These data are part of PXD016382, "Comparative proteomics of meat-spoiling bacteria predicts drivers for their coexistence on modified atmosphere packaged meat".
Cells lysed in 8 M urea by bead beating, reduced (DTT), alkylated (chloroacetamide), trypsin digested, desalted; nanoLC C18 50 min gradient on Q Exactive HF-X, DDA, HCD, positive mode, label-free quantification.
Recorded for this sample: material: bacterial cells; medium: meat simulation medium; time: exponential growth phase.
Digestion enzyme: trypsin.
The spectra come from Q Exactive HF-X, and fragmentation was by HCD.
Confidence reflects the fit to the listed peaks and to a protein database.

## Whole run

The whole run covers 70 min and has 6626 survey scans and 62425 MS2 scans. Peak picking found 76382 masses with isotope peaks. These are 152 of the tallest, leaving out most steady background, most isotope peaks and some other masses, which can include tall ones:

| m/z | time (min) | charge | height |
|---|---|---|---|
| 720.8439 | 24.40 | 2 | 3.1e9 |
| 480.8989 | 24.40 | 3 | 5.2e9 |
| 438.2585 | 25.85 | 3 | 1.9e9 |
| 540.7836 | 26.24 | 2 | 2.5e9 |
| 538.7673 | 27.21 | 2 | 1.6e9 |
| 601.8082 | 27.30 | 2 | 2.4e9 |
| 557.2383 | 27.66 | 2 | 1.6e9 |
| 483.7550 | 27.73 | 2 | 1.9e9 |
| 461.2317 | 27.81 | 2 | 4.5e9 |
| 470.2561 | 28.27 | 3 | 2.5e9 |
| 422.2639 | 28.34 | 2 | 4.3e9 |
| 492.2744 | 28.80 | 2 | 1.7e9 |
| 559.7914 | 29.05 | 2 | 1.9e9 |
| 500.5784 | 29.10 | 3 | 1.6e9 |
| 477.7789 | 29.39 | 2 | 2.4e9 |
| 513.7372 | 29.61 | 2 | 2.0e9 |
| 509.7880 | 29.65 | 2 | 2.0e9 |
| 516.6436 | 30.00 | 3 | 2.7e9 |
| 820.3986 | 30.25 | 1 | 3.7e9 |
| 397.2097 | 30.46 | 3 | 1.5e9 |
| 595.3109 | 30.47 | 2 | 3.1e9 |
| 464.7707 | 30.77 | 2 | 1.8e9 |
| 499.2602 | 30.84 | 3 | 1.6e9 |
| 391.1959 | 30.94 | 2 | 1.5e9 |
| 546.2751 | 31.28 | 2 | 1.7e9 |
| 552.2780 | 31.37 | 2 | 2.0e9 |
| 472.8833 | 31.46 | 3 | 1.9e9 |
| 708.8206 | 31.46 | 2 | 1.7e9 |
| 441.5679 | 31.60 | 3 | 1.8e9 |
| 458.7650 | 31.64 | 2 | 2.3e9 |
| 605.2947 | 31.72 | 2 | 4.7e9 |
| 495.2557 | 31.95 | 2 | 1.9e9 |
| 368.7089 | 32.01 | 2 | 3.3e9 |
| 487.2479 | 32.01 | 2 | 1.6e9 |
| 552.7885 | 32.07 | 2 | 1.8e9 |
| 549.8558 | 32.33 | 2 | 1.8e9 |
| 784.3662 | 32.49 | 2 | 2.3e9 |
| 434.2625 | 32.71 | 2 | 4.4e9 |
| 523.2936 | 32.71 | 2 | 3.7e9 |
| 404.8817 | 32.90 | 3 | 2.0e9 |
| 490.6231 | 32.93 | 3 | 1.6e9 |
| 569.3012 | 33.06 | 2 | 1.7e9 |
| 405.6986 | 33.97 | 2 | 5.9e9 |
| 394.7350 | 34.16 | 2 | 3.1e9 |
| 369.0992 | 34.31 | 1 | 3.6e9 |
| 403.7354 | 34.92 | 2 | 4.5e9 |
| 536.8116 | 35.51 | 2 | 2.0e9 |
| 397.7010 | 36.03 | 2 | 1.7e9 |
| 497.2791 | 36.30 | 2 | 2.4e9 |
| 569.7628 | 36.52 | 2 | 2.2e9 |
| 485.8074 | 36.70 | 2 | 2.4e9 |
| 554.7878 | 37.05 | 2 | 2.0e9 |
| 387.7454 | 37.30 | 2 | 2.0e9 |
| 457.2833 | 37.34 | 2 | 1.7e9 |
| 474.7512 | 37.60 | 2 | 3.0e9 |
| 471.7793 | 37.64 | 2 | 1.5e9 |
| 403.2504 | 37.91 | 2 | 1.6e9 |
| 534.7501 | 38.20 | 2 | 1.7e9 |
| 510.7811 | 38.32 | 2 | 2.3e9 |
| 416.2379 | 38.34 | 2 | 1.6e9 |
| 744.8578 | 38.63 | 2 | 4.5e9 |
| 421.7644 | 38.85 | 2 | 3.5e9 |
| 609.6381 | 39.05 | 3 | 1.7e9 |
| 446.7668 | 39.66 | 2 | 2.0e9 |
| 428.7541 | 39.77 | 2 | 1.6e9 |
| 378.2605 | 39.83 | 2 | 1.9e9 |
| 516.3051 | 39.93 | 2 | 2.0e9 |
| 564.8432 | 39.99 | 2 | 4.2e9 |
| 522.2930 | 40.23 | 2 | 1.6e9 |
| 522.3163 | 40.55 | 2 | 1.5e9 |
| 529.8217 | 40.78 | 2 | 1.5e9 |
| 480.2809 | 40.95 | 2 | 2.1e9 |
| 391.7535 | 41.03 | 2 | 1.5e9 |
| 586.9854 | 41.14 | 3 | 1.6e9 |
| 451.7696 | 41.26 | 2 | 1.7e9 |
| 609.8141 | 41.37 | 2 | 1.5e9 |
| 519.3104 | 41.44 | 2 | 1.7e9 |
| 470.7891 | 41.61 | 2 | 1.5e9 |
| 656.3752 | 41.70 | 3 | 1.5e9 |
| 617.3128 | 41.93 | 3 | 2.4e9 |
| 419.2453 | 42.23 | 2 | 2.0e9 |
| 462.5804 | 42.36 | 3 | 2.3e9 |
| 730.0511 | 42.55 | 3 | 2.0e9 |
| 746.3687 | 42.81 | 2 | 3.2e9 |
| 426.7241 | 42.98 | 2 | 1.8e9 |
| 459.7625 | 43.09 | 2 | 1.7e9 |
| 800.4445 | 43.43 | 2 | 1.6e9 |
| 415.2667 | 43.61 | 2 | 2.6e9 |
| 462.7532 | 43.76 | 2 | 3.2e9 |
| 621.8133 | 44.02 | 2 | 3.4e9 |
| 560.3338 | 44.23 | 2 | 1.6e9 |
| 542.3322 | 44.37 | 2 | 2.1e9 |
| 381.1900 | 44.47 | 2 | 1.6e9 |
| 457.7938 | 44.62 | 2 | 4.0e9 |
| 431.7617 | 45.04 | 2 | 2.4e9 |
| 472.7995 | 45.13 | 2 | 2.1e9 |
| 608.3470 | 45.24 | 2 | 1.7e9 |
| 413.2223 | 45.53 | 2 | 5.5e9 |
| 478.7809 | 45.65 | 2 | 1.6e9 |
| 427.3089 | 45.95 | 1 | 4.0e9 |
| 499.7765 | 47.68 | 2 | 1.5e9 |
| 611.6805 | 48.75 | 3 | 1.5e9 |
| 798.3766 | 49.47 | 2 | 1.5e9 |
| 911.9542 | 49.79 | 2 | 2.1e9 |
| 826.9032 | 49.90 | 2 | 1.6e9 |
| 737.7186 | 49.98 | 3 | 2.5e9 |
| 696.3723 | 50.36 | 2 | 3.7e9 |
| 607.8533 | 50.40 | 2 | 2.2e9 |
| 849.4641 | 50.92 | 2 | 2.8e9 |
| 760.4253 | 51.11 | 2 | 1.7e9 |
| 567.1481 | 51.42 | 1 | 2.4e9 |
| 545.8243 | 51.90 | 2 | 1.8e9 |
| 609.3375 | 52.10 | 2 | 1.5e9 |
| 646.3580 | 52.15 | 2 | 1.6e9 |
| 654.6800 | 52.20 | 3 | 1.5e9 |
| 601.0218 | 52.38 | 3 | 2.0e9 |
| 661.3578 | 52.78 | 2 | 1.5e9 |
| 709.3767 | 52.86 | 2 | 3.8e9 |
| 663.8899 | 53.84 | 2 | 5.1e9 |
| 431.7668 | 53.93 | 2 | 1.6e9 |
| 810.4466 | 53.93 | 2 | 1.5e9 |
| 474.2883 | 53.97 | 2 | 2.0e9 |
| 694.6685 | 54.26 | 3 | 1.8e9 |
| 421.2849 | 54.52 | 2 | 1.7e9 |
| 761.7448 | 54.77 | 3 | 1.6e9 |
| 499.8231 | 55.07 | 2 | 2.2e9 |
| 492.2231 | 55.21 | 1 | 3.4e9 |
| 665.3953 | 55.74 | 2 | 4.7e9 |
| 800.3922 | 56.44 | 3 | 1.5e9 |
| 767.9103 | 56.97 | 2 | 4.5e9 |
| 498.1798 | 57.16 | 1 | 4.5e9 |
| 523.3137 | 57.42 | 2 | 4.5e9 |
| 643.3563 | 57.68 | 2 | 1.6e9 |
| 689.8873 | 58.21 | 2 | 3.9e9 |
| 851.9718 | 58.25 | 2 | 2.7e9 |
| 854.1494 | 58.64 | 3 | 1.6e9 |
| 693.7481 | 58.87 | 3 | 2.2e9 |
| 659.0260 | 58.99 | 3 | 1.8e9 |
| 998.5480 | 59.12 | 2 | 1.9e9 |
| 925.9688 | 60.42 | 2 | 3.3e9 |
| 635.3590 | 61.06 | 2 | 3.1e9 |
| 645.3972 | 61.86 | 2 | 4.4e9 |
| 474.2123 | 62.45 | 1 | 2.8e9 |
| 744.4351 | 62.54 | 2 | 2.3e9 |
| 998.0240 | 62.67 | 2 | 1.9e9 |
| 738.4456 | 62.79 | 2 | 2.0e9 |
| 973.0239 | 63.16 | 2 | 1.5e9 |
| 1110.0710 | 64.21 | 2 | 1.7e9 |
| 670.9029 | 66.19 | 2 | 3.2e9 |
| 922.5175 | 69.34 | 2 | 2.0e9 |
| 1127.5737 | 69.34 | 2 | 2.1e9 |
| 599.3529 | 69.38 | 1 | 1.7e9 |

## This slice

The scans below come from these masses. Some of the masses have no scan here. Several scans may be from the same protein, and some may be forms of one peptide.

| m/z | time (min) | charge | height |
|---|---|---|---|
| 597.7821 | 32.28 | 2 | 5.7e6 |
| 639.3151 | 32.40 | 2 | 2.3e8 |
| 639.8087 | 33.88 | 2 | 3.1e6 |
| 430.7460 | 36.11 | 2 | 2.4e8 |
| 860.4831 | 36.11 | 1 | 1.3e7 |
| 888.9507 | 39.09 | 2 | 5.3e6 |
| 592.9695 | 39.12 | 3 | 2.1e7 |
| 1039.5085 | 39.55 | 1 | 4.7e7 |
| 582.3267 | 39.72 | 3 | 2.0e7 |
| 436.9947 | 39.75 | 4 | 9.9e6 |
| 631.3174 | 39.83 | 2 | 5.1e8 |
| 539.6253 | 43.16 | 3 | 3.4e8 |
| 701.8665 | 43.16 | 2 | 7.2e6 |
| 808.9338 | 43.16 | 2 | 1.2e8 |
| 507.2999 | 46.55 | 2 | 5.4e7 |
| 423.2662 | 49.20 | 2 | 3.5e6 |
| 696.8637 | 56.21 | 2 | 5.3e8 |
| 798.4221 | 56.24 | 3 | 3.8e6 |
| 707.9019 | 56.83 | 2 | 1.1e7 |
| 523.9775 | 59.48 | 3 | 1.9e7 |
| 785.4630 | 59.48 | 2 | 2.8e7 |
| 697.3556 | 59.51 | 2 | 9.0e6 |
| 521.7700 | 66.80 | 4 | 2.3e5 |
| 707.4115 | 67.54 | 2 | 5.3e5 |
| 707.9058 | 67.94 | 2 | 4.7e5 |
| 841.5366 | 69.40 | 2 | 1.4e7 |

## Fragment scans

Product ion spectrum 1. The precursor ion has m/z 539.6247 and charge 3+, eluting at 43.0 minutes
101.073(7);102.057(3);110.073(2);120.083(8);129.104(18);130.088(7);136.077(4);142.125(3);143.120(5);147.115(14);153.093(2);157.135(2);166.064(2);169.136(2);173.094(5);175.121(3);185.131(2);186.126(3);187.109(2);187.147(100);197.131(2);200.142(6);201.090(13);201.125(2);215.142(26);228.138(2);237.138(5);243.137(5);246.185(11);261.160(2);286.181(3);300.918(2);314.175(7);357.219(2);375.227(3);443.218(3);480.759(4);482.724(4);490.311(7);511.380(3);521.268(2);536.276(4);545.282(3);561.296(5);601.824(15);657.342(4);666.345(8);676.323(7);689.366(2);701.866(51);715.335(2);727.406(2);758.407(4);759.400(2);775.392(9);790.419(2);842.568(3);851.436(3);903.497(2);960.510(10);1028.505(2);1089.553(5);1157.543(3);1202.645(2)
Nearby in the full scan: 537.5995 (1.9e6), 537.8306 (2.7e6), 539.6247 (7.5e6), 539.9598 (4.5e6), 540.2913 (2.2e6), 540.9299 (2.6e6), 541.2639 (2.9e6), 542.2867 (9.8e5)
Interpretation: TLAELEGKVDADEVK
Confidence: 0.99
Source protein: Chaperone protein DnaK (dnaK, A0AAW9JWT8)
Annotation: 147.115 (y1); 246.185 (y2); 375.227 (y3); 561.296 (y5); 676.323 (y6); 775.392 (y7); 903.497 (y8); 960.510 (y9); 480.759 (y9²⁺); 1089.553 (y10); 545.282 (y10²⁺); 1202.645 (y11); 601.824 (y11²⁺); 666.345 (y12²⁺); 701.866 (y13²⁺); 758.407 (y14²⁺); 215.142 (b2); 286.181 (b3); 129.104 (y1-H2O); 130.088 (y1-NH3); 357.219 (y3-H2O); 536.276 (y10-H2O²⁺); 197.131 (b2-H2O); 187.147 (a2); 157.135 (int. LA-CO); 173.094 (int. AE-CO); 185.131 (int. LA); 186.126 (int. GK); 201.090 (int. AE); 243.137 (int. EL); 314.175 (int. LAE); 443.218 (int. AELE); 102.057 (imm E)

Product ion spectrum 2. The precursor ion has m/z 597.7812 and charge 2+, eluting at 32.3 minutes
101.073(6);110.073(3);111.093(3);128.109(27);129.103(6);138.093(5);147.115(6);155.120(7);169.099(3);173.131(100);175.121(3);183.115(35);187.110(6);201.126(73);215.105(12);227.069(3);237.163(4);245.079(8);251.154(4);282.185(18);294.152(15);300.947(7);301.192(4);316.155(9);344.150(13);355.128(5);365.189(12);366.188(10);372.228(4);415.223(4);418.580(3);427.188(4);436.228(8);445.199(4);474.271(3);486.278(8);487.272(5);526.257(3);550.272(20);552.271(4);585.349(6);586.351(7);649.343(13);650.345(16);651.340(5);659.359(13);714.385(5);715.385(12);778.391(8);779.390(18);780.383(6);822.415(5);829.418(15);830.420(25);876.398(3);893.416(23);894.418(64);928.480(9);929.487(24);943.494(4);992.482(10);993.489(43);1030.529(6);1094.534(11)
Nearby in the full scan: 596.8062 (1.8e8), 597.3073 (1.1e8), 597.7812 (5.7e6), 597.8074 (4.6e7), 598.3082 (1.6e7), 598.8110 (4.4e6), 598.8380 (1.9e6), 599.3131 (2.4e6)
Interpretation: EDQYGQDLAR
Confidence: 0.90
Source protein: NADH:flavin oxidoreductase/NADH oxidase (RAK27_05740, A0AAW9K340)
Annotation: 175.121 (y1); 474.271 (y4); 659.359 (y6); 822.415 (y7); 245.079 (b2); 227.069 (b2-H2O); 355.128 (b3-H2O); 101.073 (imm Q)
Further peaks fit a co-eluting peptide: VTVDEVNAAM(ox)K, charge 2, m/z 596.81; its peaks: 147.115 (y1); 201.126 (b2); 294.152 (y2); 365.189 (y3); 415.223 (b4); 436.228 (y4); 550.272 (y5); 649.343 (y6); 893.416 (y8); 992.482 (y9)

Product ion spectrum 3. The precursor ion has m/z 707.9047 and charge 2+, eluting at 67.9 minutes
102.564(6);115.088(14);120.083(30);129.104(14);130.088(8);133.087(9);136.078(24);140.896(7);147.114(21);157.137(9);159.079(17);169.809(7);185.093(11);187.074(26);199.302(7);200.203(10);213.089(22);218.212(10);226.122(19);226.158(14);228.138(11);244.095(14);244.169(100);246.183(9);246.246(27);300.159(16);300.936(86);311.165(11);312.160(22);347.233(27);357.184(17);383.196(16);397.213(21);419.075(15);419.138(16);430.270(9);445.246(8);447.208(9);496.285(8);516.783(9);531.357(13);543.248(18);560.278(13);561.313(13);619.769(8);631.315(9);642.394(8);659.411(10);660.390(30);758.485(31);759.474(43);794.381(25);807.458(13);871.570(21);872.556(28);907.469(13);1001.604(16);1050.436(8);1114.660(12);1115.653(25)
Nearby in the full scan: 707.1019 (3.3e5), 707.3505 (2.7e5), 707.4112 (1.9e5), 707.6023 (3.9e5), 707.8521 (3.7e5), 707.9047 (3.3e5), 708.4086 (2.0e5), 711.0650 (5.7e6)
Interpretation: DALNEIVQ(deam)ALTVK
Confidence: 0.90
Source protein: Chaperone protein DnaK (dnaK, A0AAW9JWT8)
Annotation: 147.114 (y1); 246.183 (y2); 347.233 (y3); 531.357 (y5); 759.474 (y7); 872.556 (y8); 1001.604 (y9); 1115.653 (y10); 187.074 (b2); 300.159 (b3); 543.248 (b5); 129.104 (y1-H2O); 130.088 (y1-NH3); 642.394 (y6-H2O); 159.079 (a2); 357.184 (int. LNE)

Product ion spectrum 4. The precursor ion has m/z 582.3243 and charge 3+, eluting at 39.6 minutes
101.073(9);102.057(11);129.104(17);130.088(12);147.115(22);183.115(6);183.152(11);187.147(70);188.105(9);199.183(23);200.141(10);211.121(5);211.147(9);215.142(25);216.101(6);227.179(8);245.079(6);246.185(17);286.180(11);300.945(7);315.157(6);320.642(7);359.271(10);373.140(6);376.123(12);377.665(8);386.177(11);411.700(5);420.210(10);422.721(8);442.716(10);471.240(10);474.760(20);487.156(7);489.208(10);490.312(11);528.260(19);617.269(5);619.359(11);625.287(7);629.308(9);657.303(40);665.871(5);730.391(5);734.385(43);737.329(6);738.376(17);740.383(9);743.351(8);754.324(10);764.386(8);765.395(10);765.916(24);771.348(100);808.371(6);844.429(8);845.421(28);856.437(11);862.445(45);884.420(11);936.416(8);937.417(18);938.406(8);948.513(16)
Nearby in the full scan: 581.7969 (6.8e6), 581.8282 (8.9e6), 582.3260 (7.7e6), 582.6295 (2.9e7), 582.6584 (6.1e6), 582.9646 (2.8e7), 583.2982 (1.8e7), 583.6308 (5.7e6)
Relative to scan 1, this peptide measures about 128.10 Da heavier. Shared peaks include that scan's b2, b3 and y1. Shifted by that mass, divided by the ion's charge: scan 1's y11²⁺ to 665.871 (y12²⁺ here), y12²⁺ to 730.391 (y13²⁺ here), y13²⁺ to 765.916 (y14²⁺ here).
Interpretation: TLAELEGKVDADEVKK
Confidence: 0.90
Source protein: Chaperone protein DnaK (dnaK, A0AAW9JWT8)
Annotation: 147.115 (y1); 665.871 (y12²⁺); 730.391 (y13²⁺); 765.916 (y14²⁺); 215.142 (b2); 286.180 (b3); 129.104 (y1-H2O); 130.088 (y1-NH3); 187.147 (a2); 102.057 (imm E)

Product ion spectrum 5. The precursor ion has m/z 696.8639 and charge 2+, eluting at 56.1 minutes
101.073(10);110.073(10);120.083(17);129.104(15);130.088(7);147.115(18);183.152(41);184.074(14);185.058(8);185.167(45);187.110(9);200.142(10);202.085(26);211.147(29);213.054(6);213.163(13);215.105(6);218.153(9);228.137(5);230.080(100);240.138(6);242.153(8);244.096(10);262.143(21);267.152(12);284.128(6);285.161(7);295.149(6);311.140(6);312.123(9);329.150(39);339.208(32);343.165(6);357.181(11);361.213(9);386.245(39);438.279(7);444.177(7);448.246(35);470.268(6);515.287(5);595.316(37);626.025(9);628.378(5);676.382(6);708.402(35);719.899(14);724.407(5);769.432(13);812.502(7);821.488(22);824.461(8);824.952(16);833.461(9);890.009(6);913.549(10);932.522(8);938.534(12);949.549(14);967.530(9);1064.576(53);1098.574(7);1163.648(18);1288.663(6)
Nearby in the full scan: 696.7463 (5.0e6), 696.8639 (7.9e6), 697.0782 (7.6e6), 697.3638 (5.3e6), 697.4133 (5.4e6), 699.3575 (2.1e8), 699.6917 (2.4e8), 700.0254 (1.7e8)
Interpretation: NDVDQLLFSVDK
Confidence: 0.99
Source protein: Chaperone protein DnaK (dnaK, A0AAW9JWT8)
Annotation: 147.115 (y1); 262.143 (y2); 361.213 (y3); 448.246 (y4); 595.316 (y5); 708.402 (y6); 821.488 (y7); 949.549 (y8); 1064.576 (y9); 1163.648 (y10); 230.080 (b2); 329.150 (b3); 444.177 (b4); 129.104 (y1-H2O); 130.088 (y1-NH3); 932.522 (y8-NH3); 213.054 (b2-NH3); 311.140 (b3-H2O); 312.123 (b3-NH3); 202.085 (a2); 187.110 (int. SV); 215.105 (int. DV); 242.153 (int. QL); 244.096 (int. DQ); 343.165 (int. VDQ); 357.181 (int. DQL); 470.268 (int. DQLL); 101.073 (imm Q); 120.083 (imm F)
Further peaks fit a co-eluting peptide: VIPLQVSGPFHTALLEPAAK, charge 3, m/z 696.74; its peaks: 213.163 (b2); 218.153 (y2); 386.245 (y4); 515.287 (y5); 628.378 (y6); 812.502 (y8); 913.549 (y9)

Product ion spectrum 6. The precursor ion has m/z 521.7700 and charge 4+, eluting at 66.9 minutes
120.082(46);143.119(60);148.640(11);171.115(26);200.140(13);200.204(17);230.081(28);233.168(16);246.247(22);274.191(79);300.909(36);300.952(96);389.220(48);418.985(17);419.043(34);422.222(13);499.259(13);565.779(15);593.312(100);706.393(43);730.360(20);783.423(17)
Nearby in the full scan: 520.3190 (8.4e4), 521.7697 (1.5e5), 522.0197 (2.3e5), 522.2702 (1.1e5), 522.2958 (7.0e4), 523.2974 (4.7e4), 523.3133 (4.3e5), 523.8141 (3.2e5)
Interpretation: no confident match

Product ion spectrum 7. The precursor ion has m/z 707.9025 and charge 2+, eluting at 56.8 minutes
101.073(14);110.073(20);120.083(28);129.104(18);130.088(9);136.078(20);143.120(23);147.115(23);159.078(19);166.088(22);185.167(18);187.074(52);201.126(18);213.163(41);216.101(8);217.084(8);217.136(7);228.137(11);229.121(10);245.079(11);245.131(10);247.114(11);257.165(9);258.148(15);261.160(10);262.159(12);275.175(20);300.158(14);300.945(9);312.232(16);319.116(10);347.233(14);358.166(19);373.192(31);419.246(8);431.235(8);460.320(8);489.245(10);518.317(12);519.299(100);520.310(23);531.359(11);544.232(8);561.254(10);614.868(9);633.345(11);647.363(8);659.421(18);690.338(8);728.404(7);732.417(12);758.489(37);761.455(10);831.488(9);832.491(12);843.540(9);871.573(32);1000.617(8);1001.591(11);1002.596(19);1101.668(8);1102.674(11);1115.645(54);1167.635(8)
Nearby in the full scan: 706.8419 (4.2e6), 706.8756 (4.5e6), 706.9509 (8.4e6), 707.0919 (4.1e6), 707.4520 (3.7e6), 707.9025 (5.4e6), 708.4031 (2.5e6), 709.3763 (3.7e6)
The same precursor as scan 3, but 11 min earlier. A modification may sit on another residue here, which would move the fragments between the two sites. Shared peaks include that scan's b2, b3, y1, y3, y5 and y10.
Interpretation: DALN(deam)EIVQALTVK
Confidence: 0.99
Source protein: Chaperone protein DnaK (dnaK, A0AAW9JWT8)
Annotation: 147.115 (y1); 347.233 (y3); 460.320 (y4); 531.359 (y5); 659.421 (y6); 758.489 (y7); 871.573 (y8); 1000.617 (y9); 1115.645 (y10); 614.868 (y11²⁺); 187.074 (b2); 300.158 (b3); 544.232 (b5); 129.104 (y1-H2O); 130.088 (y1-NH3); 159.078 (a2); 358.166 (int. LN(deam)E); 101.073 (imm Q)

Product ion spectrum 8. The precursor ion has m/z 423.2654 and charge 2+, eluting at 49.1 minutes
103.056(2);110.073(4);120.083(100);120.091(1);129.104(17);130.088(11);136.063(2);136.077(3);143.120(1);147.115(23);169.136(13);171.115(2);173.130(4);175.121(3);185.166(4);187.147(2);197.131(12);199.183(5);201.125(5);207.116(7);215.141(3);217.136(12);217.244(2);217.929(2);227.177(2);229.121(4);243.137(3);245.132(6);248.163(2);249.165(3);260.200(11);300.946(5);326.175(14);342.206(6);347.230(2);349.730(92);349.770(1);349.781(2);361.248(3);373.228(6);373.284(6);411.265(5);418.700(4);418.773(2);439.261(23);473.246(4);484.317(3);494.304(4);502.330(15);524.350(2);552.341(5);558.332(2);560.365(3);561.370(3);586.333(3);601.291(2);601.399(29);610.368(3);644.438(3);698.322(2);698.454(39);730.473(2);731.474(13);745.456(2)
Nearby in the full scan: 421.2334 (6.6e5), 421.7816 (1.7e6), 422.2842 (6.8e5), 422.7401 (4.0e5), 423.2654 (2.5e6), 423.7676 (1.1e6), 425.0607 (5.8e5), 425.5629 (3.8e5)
Interpretation: FPVEIIK
Confidence: 0.99
Source protein: NADH:flavin oxidoreductase/NADH oxidase (RAK27_05740, A0AAW9K340)
Annotation: 147.115 (y1); 260.200 (y2); 373.284 (y3); 502.330 (y4); 601.399 (y5); 698.454 (y6); 349.730 (y6²⁺); 245.132 (b2); 473.246 (b4); 586.333 (b5); 129.104 (y1-H2O); 130.088 (y1-NH3); 484.317 (y4-H2O); 217.136 (a2); 558.332 (a5); 169.136 (int. PV-CO); 197.131 (int. PV); 199.183 (int. II-CO); 201.125 (int. VE-CO); 215.141 (int. EI-CO); 227.177 (int. II); 229.121 (int. VE); 243.137 (int. EI); 326.175 (int. PVE); 342.206 (int. VEI); 439.261 (int. PVEI); 120.083 (imm F)

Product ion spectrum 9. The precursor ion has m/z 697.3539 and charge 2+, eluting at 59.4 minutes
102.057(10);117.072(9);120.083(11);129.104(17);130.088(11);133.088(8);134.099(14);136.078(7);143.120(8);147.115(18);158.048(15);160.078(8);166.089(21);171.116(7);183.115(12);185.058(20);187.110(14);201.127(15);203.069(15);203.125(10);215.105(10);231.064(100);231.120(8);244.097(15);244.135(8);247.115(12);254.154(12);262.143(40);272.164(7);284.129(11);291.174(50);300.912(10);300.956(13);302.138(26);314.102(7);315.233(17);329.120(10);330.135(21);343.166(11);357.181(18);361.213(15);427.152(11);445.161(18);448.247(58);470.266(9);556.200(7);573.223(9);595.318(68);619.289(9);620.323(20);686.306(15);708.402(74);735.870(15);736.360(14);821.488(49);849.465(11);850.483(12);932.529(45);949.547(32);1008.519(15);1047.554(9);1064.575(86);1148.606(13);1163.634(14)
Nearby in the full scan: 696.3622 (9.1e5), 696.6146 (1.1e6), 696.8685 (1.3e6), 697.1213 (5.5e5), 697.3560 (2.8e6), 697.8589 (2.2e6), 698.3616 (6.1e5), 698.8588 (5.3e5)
Against scan 5, this peptide measures about 0.98 Da heavier. Shared peaks include scan 5's y2, y3, y4, y5, y6, y7, y8 and y9. Shifted by that mass: scan 5's b2 to 231.064, b3 to 330.135, b4 to 445.161.
Interpretation: N(deam)DVDQLLFSVDK
Confidence: 0.95
Source protein: Chaperone protein DnaK (dnaK, A0AAW9JWT8)
Annotation: 147.115 (y1); 262.143 (y2); 361.213 (y3); 448.247 (y4); 595.318 (y5); 708.402 (y6); 821.488 (y7); 949.547 (y8); 1064.575 (y9); 231.064 (b2); 330.135 (b3); 445.161 (b4); 573.223 (b5); 686.306 (b6); 129.104 (y1-H2O); 130.088 (y1-NH3); 244.135 (y2-H2O); 932.529 (y8-NH3); 1047.554 (y9-NH3); 427.152 (b4-H2O); 556.200 (b5-NH3); 203.069 (a2); 302.138 (a3); 187.110 (int. SV); 215.105 (int. DV); 244.097 (int. DQ); 343.166 (int. VDQ); 357.181 (int. DQL); 470.266 (int. DQLL); 120.083 (imm F)

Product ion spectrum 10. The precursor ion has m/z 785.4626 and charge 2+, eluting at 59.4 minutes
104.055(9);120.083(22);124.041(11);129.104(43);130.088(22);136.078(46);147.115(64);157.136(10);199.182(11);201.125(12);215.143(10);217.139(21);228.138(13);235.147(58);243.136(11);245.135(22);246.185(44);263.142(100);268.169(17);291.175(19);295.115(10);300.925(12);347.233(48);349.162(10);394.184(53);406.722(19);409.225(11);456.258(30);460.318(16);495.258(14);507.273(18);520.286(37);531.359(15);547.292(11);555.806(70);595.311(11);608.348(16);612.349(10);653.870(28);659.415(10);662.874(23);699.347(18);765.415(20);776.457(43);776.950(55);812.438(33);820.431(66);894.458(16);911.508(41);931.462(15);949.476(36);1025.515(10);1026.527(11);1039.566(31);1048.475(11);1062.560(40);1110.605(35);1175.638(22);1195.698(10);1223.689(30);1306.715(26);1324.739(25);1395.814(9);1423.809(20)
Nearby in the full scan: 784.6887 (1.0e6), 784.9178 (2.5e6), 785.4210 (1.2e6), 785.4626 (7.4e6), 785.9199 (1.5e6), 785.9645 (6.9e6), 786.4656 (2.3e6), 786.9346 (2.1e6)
Against scan 3, the neutral mass is about 155.12 Da heavier. Recurring here: that scan's y1, y2, y3 and y5.
Interpretation: RDALNEIVQALTVK
Confidence: 0.99
Source protein: Chaperone protein DnaK (dnaK, A0AAW9JWT8)
Annotation: 147.115 (y1); 246.185 (y2); 347.233 (y3); 460.318 (y4); 531.359 (y5); 659.415 (y6); 456.258 (b4); 699.347 (b6); 812.438 (b7); 406.722 (b7²⁺); 911.508 (b8); 1039.566 (b9); 520.286 (b9²⁺); 1110.605 (b10); 555.806 (b10²⁺); 1223.689 (b11); 612.349 (b11²⁺); 1324.739 (b12); 662.874 (b12²⁺); 1423.809 (b13); 129.104 (y1-H2O); 130.088 (y1-NH3); 1395.814 (y13-H2O); 547.292 (b10-NH3²⁺); 653.870 (b12-H2O²⁺); 1195.698 (a11); 776.457 (p-H2O²⁺); 776.950 (p-NH3²⁺); 201.125 (int. TV); 215.143 (int. LT); 228.138 (int. LN); 243.136 (int. EI)
Further peaks fit a co-eluting peptide: VYMLIEPDLSFNK, charge 2, m/z 784.92; its peaks: 263.142 (b2); 394.184 (b3); 507.273 (b4); 608.348 (y5); 820.431 (y7); 949.476 (y8); 1062.560 (y9)

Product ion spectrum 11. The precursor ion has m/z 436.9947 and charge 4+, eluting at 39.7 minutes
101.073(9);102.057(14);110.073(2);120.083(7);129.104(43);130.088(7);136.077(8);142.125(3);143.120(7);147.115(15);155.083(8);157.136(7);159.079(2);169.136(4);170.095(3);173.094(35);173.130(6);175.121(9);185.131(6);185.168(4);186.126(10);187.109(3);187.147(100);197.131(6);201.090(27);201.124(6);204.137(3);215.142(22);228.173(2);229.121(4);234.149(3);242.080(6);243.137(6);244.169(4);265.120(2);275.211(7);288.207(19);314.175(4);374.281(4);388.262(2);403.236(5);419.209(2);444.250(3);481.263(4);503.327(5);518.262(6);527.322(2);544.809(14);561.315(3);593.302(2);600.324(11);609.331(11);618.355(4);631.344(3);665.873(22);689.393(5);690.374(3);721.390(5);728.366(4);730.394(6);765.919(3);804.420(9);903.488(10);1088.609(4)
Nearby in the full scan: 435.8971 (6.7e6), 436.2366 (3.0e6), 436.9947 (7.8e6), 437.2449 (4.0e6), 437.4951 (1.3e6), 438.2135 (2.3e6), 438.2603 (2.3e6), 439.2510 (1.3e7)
The same neutral mass as scan 4, in a different charge state and at about the same time. The peaks in common include that scan's b2, y1, y12²⁺, y13²⁺ and y14²⁺.
Interpretation: TLAELEGKVDADEVKK
Confidence: 0.99
Source protein: Chaperone protein DnaK (dnaK, A0AAW9JWT8)
Annotation: 147.115 (y1); 275.211 (y2); 374.281 (y3); 503.327 (y4); 618.355 (y5); 689.393 (y6); 804.420 (y7); 903.488 (y8); 1088.609 (y10); 544.809 (y10²⁺); 609.331 (y11²⁺); 665.873 (y12²⁺); 444.250 (y12³⁺); 730.394 (y13²⁺); 765.919 (y14²⁺); 215.142 (b2); 129.104 (y1-H2O); 130.088 (y1-NH3); 600.324 (y11-H2O²⁺); 721.390 (y13-H2O²⁺); 197.131 (b2-H2O); 187.147 (a2); 157.136 (int. LA-CO); 173.094 (int. AE-CO); 185.131 (int. LA); 186.126 (int. GK); 201.090 (int. AE); 228.173 (int. KV); 229.121 (int. EV); 243.137 (int. EL); 314.175 (int. LAE); 102.057 (imm E)

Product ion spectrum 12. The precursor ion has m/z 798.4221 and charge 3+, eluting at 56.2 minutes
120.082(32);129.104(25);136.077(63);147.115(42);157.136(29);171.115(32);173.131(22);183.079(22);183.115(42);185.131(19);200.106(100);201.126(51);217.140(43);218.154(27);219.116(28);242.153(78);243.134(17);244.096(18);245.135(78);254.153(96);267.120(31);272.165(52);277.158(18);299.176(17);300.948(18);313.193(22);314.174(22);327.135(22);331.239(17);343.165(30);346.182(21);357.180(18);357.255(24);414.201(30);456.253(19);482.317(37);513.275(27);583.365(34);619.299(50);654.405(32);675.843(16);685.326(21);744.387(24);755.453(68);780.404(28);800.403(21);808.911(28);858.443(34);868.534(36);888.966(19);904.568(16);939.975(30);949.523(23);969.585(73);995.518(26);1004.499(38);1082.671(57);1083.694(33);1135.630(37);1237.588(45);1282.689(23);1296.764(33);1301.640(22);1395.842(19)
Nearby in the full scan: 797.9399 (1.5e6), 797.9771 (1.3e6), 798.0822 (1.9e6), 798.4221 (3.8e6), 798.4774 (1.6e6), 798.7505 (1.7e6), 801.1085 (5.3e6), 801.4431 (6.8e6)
Interpretation: LSAIEYVENGYDIQHSLEIAK via the M+1 peak
Confidence: 0.99
Source protein: NADH:flavin oxidoreductase/NADH oxidase (RAK27_05740, A0AAW9K340)
Annotation: 147.115 (y1); 218.154 (y2); 331.239 (y3); 744.387 (y13²⁺); 808.911 (y14²⁺); 858.443 (y15²⁺); 939.975 (y16²⁺); 1004.499 (y17²⁺); 201.126 (b2); 272.165 (b3); 129.104 (y1-H2O); 1135.630 (y10-H2O); 800.403 (y14-NH3²⁺); 183.115 (b2-H2O); 254.153 (b3-H2O); 173.131 (a2); 314.174 (int. AIE); 343.165 (int. VEN); 357.180 (int. DIQ); 136.077 (imm Y)

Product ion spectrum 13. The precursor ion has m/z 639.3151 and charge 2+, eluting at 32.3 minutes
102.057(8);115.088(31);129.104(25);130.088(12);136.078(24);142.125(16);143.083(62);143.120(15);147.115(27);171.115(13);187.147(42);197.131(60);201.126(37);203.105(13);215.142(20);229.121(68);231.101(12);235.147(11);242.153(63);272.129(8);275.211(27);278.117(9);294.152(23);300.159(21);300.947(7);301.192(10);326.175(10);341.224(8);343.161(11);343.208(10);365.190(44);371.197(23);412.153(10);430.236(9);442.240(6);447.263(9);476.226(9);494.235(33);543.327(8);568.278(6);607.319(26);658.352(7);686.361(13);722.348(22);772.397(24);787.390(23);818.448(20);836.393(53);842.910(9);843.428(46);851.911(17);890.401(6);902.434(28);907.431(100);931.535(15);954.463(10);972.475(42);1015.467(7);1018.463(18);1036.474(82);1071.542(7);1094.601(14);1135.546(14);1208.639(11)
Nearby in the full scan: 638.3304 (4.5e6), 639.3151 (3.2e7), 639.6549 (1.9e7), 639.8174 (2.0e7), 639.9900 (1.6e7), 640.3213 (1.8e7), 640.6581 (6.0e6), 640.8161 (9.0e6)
Interpretation: AAVEANDIEAM(ox)K
Confidence: 0.50
Not ruled out: AAVEANDLEAM(ox)K, 0.50
These differ only by I and L, which have the same mass.
Source protein: Chaperone protein DnaK (dnaK, A0AAW9JWT8)
Annotation, taking the likeliest candidate: 147.115 (y1); 294.152 (y2); 365.190 (y3); 494.235 (y4); 607.319 (y5); 722.348 (y6); 836.393 (y7); 907.431 (y8); 1036.474 (y9); 1135.546 (y10); 568.278 (y10²⁺); 143.083 (b2); 242.153 (b3); 371.197 (b4); 442.240 (b5); 129.104 (y1-H2O); 130.088 (y1-NH3); 301.192 (y3-CH4SO); 430.236 (y4-CH4SO); 476.226 (y4-H2O); 658.352 (y6-CH4SO); 772.397 (y7-CH4SO); 843.428 (y8-CH4SO); 890.401 (y8-NH3); 972.475 (y9-CH4SO); 1018.463 (y9-H2O); 1071.542 (y10-CH4SO); 115.088 (a2); 143.120 (int. AV-CO); 171.115 (int. AV); 201.126 (int. VE-CO); 229.121 (int. VE); 300.159 (int. AVE); 102.057 (imm E)
Further peaks fit a co-eluting peptide: ITESDYNYINEKGDKK, charge 3, m/z 639.66; its peaks: 215.142 (b2); 275.211 (y2); 447.263 (y4); 818.448 (y7); 931.535 (y8); 1094.601 (y9); 1208.639 (y10)

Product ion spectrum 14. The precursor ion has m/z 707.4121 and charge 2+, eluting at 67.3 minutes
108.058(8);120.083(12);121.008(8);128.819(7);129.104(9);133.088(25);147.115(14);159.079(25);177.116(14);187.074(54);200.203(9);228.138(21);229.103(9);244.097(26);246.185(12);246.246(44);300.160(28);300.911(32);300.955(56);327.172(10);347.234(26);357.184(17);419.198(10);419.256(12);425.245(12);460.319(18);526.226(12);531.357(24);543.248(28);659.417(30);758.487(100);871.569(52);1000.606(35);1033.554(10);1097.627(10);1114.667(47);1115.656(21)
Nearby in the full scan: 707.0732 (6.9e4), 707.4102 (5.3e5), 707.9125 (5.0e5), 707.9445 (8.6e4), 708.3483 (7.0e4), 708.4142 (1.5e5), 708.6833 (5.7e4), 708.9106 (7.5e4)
Compared with scan 7, this peptide measures about 0.98 Da lighter. The peaks in common include scan 7's b3, y1, y3, y4, y5, y6, y7 and y8. Shifted by that mass: that scan's b5 to 543.248, y10 to 1114.667.
Interpretation: DALNEIVQALTVK
Confidence: 0.99
Source protein: Chaperone protein DnaK (dnaK, A0AAW9JWT8)
Annotation: 147.115 (y1); 246.185 (y2); 347.234 (y3); 460.319 (y4); 531.357 (y5); 659.417 (y6); 758.487 (y7); 871.569 (y8); 1114.667 (y10); 187.074 (b2); 300.160 (b3); 543.248 (b5); 129.104 (y1-H2O); 1097.627 (y10-NH3); 526.226 (b5-NH3); 159.079 (a2); 228.138 (int. LN); 244.097 (int. NE); 357.184 (int. LNE)

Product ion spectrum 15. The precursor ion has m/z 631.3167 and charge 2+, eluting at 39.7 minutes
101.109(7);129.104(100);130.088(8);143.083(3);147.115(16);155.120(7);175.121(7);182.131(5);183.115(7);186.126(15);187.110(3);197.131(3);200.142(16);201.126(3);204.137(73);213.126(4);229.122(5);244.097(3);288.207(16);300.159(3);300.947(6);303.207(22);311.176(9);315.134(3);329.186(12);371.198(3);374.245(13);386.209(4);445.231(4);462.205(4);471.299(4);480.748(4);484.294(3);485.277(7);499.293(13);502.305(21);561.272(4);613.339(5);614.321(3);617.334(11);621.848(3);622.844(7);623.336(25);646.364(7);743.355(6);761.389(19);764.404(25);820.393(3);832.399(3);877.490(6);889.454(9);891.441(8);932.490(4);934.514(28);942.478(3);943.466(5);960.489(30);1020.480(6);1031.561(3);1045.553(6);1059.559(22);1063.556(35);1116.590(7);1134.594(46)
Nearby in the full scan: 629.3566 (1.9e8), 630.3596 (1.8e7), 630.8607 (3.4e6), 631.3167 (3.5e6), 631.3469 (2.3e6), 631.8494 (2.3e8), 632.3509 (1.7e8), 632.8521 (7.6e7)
Interpretation: AAVEANDIEAMK
Confidence: 0.45
Not ruled out: AAVEANDLEAMK, 0.45
These differ only by I and L, which have the same mass.
Source protein: Chaperone protein DnaK (dnaK, A0AAW9JWT8)
Annotation, taking the likeliest candidate: 147.115 (y1); 820.393 (y7); 891.441 (y8); 1020.480 (y9); 143.083 (b2); 371.198 (b4); 129.104 (y1-H2O); 130.088 (y1-NH3); 101.109 (imm K)

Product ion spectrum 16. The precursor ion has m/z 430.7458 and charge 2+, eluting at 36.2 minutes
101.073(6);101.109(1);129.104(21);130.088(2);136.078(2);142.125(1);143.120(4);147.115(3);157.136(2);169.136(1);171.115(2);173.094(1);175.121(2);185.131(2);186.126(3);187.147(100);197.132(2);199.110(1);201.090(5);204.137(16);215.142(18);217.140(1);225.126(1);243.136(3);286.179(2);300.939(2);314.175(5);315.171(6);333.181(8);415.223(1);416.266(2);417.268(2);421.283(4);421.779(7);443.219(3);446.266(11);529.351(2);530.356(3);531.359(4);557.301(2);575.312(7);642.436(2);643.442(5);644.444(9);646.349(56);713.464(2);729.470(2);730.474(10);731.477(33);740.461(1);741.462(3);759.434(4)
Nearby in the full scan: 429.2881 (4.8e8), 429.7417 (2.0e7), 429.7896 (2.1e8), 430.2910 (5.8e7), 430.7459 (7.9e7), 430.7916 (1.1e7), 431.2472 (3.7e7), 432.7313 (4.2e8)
Against scan 1, the neutral mass is about 756.38 Da lighter. Recurring here: that scan's b2, b3 and y1. Shifted by that mass: that scan's y9 to 204.137 (y2 here), y10 to 333.181 (y3 here), y11 to 446.266 (y4 here).
Interpretation: TLAELEGK
Confidence: 0.99
Source protein: Chaperone protein DnaK (dnaK, A0AAW9JWT8)
Annotation: 147.115 (y1); 204.137 (y2); 333.181 (y3); 446.266 (y4); 575.312 (y5); 646.349 (y6); 759.434 (y7); 215.142 (b2); 286.179 (b3); 415.223 (b4); 129.104 (y1-H2O); 130.088 (y1-NH3); 186.126 (y2-H2O); 315.171 (y3-H2O); 557.301 (y5-H2O); 197.132 (b2-H2O); 187.147 (a2); 157.136 (int. LA-CO); 173.094 (int. AE-CO); 185.131 (int. LA); 201.090 (int. AE); 225.126 (int. EL-H2O); 243.136 (int. EL); 314.175 (int. LAE); 443.219 (int. AELE); 101.109 (imm K)

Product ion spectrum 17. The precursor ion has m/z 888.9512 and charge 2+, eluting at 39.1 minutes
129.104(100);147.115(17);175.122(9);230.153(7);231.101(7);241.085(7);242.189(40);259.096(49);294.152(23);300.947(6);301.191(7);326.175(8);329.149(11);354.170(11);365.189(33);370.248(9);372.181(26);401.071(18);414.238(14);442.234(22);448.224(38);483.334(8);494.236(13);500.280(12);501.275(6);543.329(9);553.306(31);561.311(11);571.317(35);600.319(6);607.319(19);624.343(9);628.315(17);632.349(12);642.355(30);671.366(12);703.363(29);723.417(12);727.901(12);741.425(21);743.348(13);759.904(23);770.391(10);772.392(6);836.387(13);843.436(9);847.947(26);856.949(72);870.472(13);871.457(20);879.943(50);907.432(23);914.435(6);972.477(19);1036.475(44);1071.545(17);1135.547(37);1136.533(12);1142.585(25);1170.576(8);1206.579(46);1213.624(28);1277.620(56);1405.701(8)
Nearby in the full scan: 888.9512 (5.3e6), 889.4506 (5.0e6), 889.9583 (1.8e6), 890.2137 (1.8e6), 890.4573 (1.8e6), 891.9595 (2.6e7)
Interpretation: EELKAAVEANDLEAM(ox)K
Confidence: 0.99
Source protein: Chaperone protein DnaK (dnaK, A0AAW9JWT8)
Annotation: 147.115 (y1); 294.152 (y2); 365.189 (y3); 494.236 (y4); 607.319 (y5); 836.387 (y7); 907.432 (y8); 1036.475 (y9); 1135.547 (y10); 1206.579 (y11); 1277.620 (y12); 703.363 (y13²⁺); 759.904 (y14²⁺); 259.096 (b2); 372.181 (b3); 500.280 (b4); 571.317 (b5); 642.355 (b6); 741.425 (b7); 870.472 (b8); 1170.576 (b11); 129.104 (y1-H2O); 230.153 (y2-CH4SO); 301.191 (y3-CH4SO); 772.392 (y7-CH4SO); 843.436 (y8-CH4SO); 972.477 (y9-CH4SO); 1071.545 (y10-CH4SO); 1213.624 (y12-CH4SO); 671.366 (y13-CH4SO²⁺); 727.901 (y14-CH4SO²⁺); 241.085 (b2-H2O); 354.170 (b3-H2O); 553.306 (b5-H2O); 624.343 (b6-H2O); 723.417 (b7-H2O); 231.101 (a2); 1142.585 (a11); 856.949 (p-CH4SO²⁺); 879.943 (p-H2O²⁺); 242.189 (int. LK); 370.248 (int. KAAV)

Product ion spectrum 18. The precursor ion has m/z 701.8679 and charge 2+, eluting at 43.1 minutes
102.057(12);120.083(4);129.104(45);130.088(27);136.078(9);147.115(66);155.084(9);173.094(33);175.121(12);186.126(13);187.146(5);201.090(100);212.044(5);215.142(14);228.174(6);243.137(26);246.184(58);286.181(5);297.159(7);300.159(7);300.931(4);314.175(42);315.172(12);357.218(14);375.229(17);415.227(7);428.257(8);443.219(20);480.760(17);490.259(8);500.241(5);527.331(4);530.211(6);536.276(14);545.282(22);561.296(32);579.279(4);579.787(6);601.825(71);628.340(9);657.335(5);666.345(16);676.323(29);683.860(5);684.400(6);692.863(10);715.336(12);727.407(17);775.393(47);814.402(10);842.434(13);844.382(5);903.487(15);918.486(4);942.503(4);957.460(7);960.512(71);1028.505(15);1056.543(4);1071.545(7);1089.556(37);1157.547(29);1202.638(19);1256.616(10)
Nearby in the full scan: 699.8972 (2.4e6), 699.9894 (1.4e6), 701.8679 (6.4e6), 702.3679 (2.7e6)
Relative to scan 1, this peptide measures about 214.13 Da lighter. The two peak together, so the shorter may have broken off the longer in the ion source. Shared peaks include that scan's y8, y9, y9²⁺, y10, y10²⁺, y11, y11²⁺ and y12²⁺.
Interpretation: AELEGKVDADEVK
Confidence: 0.99
Source protein: Chaperone protein DnaK (dnaK, A0AAW9JWT8)
Annotation: 147.115 (y1); 246.184 (y2); 375.229 (y3); 490.259 (y4); 561.296 (y5); 676.323 (y6); 775.393 (y7); 903.487 (y8); 960.512 (y9); 480.760 (y9²⁺); 1089.556 (y10); 545.282 (y10²⁺); 1202.638 (y11); 601.825 (y11²⁺); 666.345 (y12²⁺); 201.090 (b2); 314.175 (b3); 443.219 (b4); 500.241 (b5); 628.340 (b6); 727.407 (b7); 842.434 (b8); 1028.505 (b10); 1157.547 (b11); 579.279 (b11²⁺); 1256.616 (b12); 129.104 (y1-H2O); 130.088 (y1-NH3); 228.174 (y2-H2O); 357.218 (y3-H2O); 942.503 (y9-H2O); 1071.545 (y10-H2O); 536.276 (y10-H2O²⁺); 173.094 (a2); 286.181 (a3); 415.227 (a4); 692.863 (p-H2O²⁺); 186.126 (int. GK); 215.142 (int. EL-CO); 243.137 (int. EL); 297.159 (int. EGK-H2O); 300.159 (int. LEG); 315.172 (int. EGK); 428.257 (int. LEGK); 102.057 (imm E)

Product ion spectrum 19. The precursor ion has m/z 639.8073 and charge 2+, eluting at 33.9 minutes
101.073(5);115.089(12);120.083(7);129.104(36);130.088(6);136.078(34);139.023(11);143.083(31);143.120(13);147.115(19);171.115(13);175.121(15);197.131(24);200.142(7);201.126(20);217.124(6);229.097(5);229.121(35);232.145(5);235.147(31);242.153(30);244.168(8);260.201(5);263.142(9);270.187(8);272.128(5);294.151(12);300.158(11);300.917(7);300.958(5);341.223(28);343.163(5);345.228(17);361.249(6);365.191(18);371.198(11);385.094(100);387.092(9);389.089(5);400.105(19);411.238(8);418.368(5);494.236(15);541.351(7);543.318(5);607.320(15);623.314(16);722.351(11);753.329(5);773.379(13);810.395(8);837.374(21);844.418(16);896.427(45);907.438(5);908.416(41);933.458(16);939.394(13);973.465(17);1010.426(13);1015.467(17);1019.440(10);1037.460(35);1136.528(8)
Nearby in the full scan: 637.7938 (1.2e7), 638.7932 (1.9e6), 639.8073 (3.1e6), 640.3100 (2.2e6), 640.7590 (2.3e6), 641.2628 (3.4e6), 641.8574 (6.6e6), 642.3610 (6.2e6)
Interpretation: AAVEAN(deam)DIEAM(ox)K
Confidence: 0.50
Not ruled out: AAVEAN(deam)DLEAM(ox)K, 0.50
These differ only by I and L, which have the same mass.
Source protein: Chaperone protein DnaK (dnaK, A0AAW9JWT8)
Annotation, taking the likeliest candidate: 147.115 (y1); 294.151 (y2); 365.191 (y3); 494.236 (y4); 607.320 (y5); 722.351 (y6); 837.374 (y7); 908.416 (y8); 1037.460 (y9); 1136.528 (y10); 143.083 (b2); 242.153 (b3); 371.198 (b4); 129.104 (y1-H2O); 130.088 (y1-NH3); 543.318 (y5-CH4SO); 773.379 (y7-CH4SO); 844.418 (y8-CH4SO); 973.465 (y9-CH4SO); 1019.440 (y9-H2O); 115.089 (a2); 300.158 (int. AVE)

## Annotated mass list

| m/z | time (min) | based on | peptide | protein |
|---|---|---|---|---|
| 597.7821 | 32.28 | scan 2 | EDQYGQDLAR | NADH:flavin oxidoreductase/NADH oxidase (A0AAW9K340) |
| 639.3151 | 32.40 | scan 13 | AAVEANDIEAM(ox)K (I or L uncertain) | dnaK |
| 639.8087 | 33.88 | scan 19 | AAVEAN(deam)DIEAM(ox)K (I or L uncertain) | dnaK |
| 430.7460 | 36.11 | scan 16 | TLAELEGK | dnaK |
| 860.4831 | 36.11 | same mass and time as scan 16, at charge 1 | TLAELEGK | dnaK |
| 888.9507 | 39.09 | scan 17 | EELKAAVEANDLEAM(ox)K | dnaK |
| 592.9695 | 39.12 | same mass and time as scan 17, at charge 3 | EELKAAVEANDLEAM(ox)K | dnaK |
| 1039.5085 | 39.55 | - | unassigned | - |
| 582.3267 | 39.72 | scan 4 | TLAELEGKVDADEVKK | dnaK |
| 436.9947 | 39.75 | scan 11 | TLAELEGKVDADEVKK | dnaK |
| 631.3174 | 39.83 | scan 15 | AAVEANDIEAMK (I or L uncertain) | dnaK |
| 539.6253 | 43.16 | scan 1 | TLAELEGKVDADEVK | dnaK |
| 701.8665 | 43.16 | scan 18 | AELEGKVDADEVK | dnaK |
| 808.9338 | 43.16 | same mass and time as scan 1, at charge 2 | TLAELEGKVDADEVK | dnaK |
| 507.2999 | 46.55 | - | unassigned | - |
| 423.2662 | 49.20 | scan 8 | FPVEIIK | NADH:flavin oxidoreductase/NADH oxidase (A0AAW9K340) |
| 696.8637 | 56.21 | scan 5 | NDVDQLLFSVDK | dnaK |
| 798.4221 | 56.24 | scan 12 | LSAIEYVENGYDIQHSLEIAK via the M+1 peak | NADH:flavin oxidoreductase/NADH oxidase (A0AAW9K340) |
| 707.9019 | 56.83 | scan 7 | DALN(deam)EIVQALTVK | dnaK |
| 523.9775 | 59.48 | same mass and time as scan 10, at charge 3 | RDALNEIVQALTVK | dnaK |
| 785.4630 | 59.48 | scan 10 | RDALNEIVQALTVK | dnaK |
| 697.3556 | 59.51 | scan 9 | N(deam)DVDQLLFSVDK | dnaK |
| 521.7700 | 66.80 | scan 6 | unassigned | - |
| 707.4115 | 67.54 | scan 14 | DALNEIVQALTVK | dnaK |
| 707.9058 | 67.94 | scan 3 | DALNEIVQ(deam)ALTVK | dnaK |
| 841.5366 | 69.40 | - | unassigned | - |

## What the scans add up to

- Scans 1, 3, 4, 5, 7, 9, 10, 11, 13, 14, 15, 16, 17, 18 and 19: 9 peptides of Chaperone protein DnaK (dnaK, A0AAW9JWT8). These scans cover residues 508-535, 541-556 and 559-572 of its 610 residues.
- Scans 2, 8 and 12: 3 peptides of NADH:flavin oxidoreductase/NADH oxidase (RAK27_05740, A0AAW9K340). These scans cover residues 185-201 and 217-237 of its 343 residues.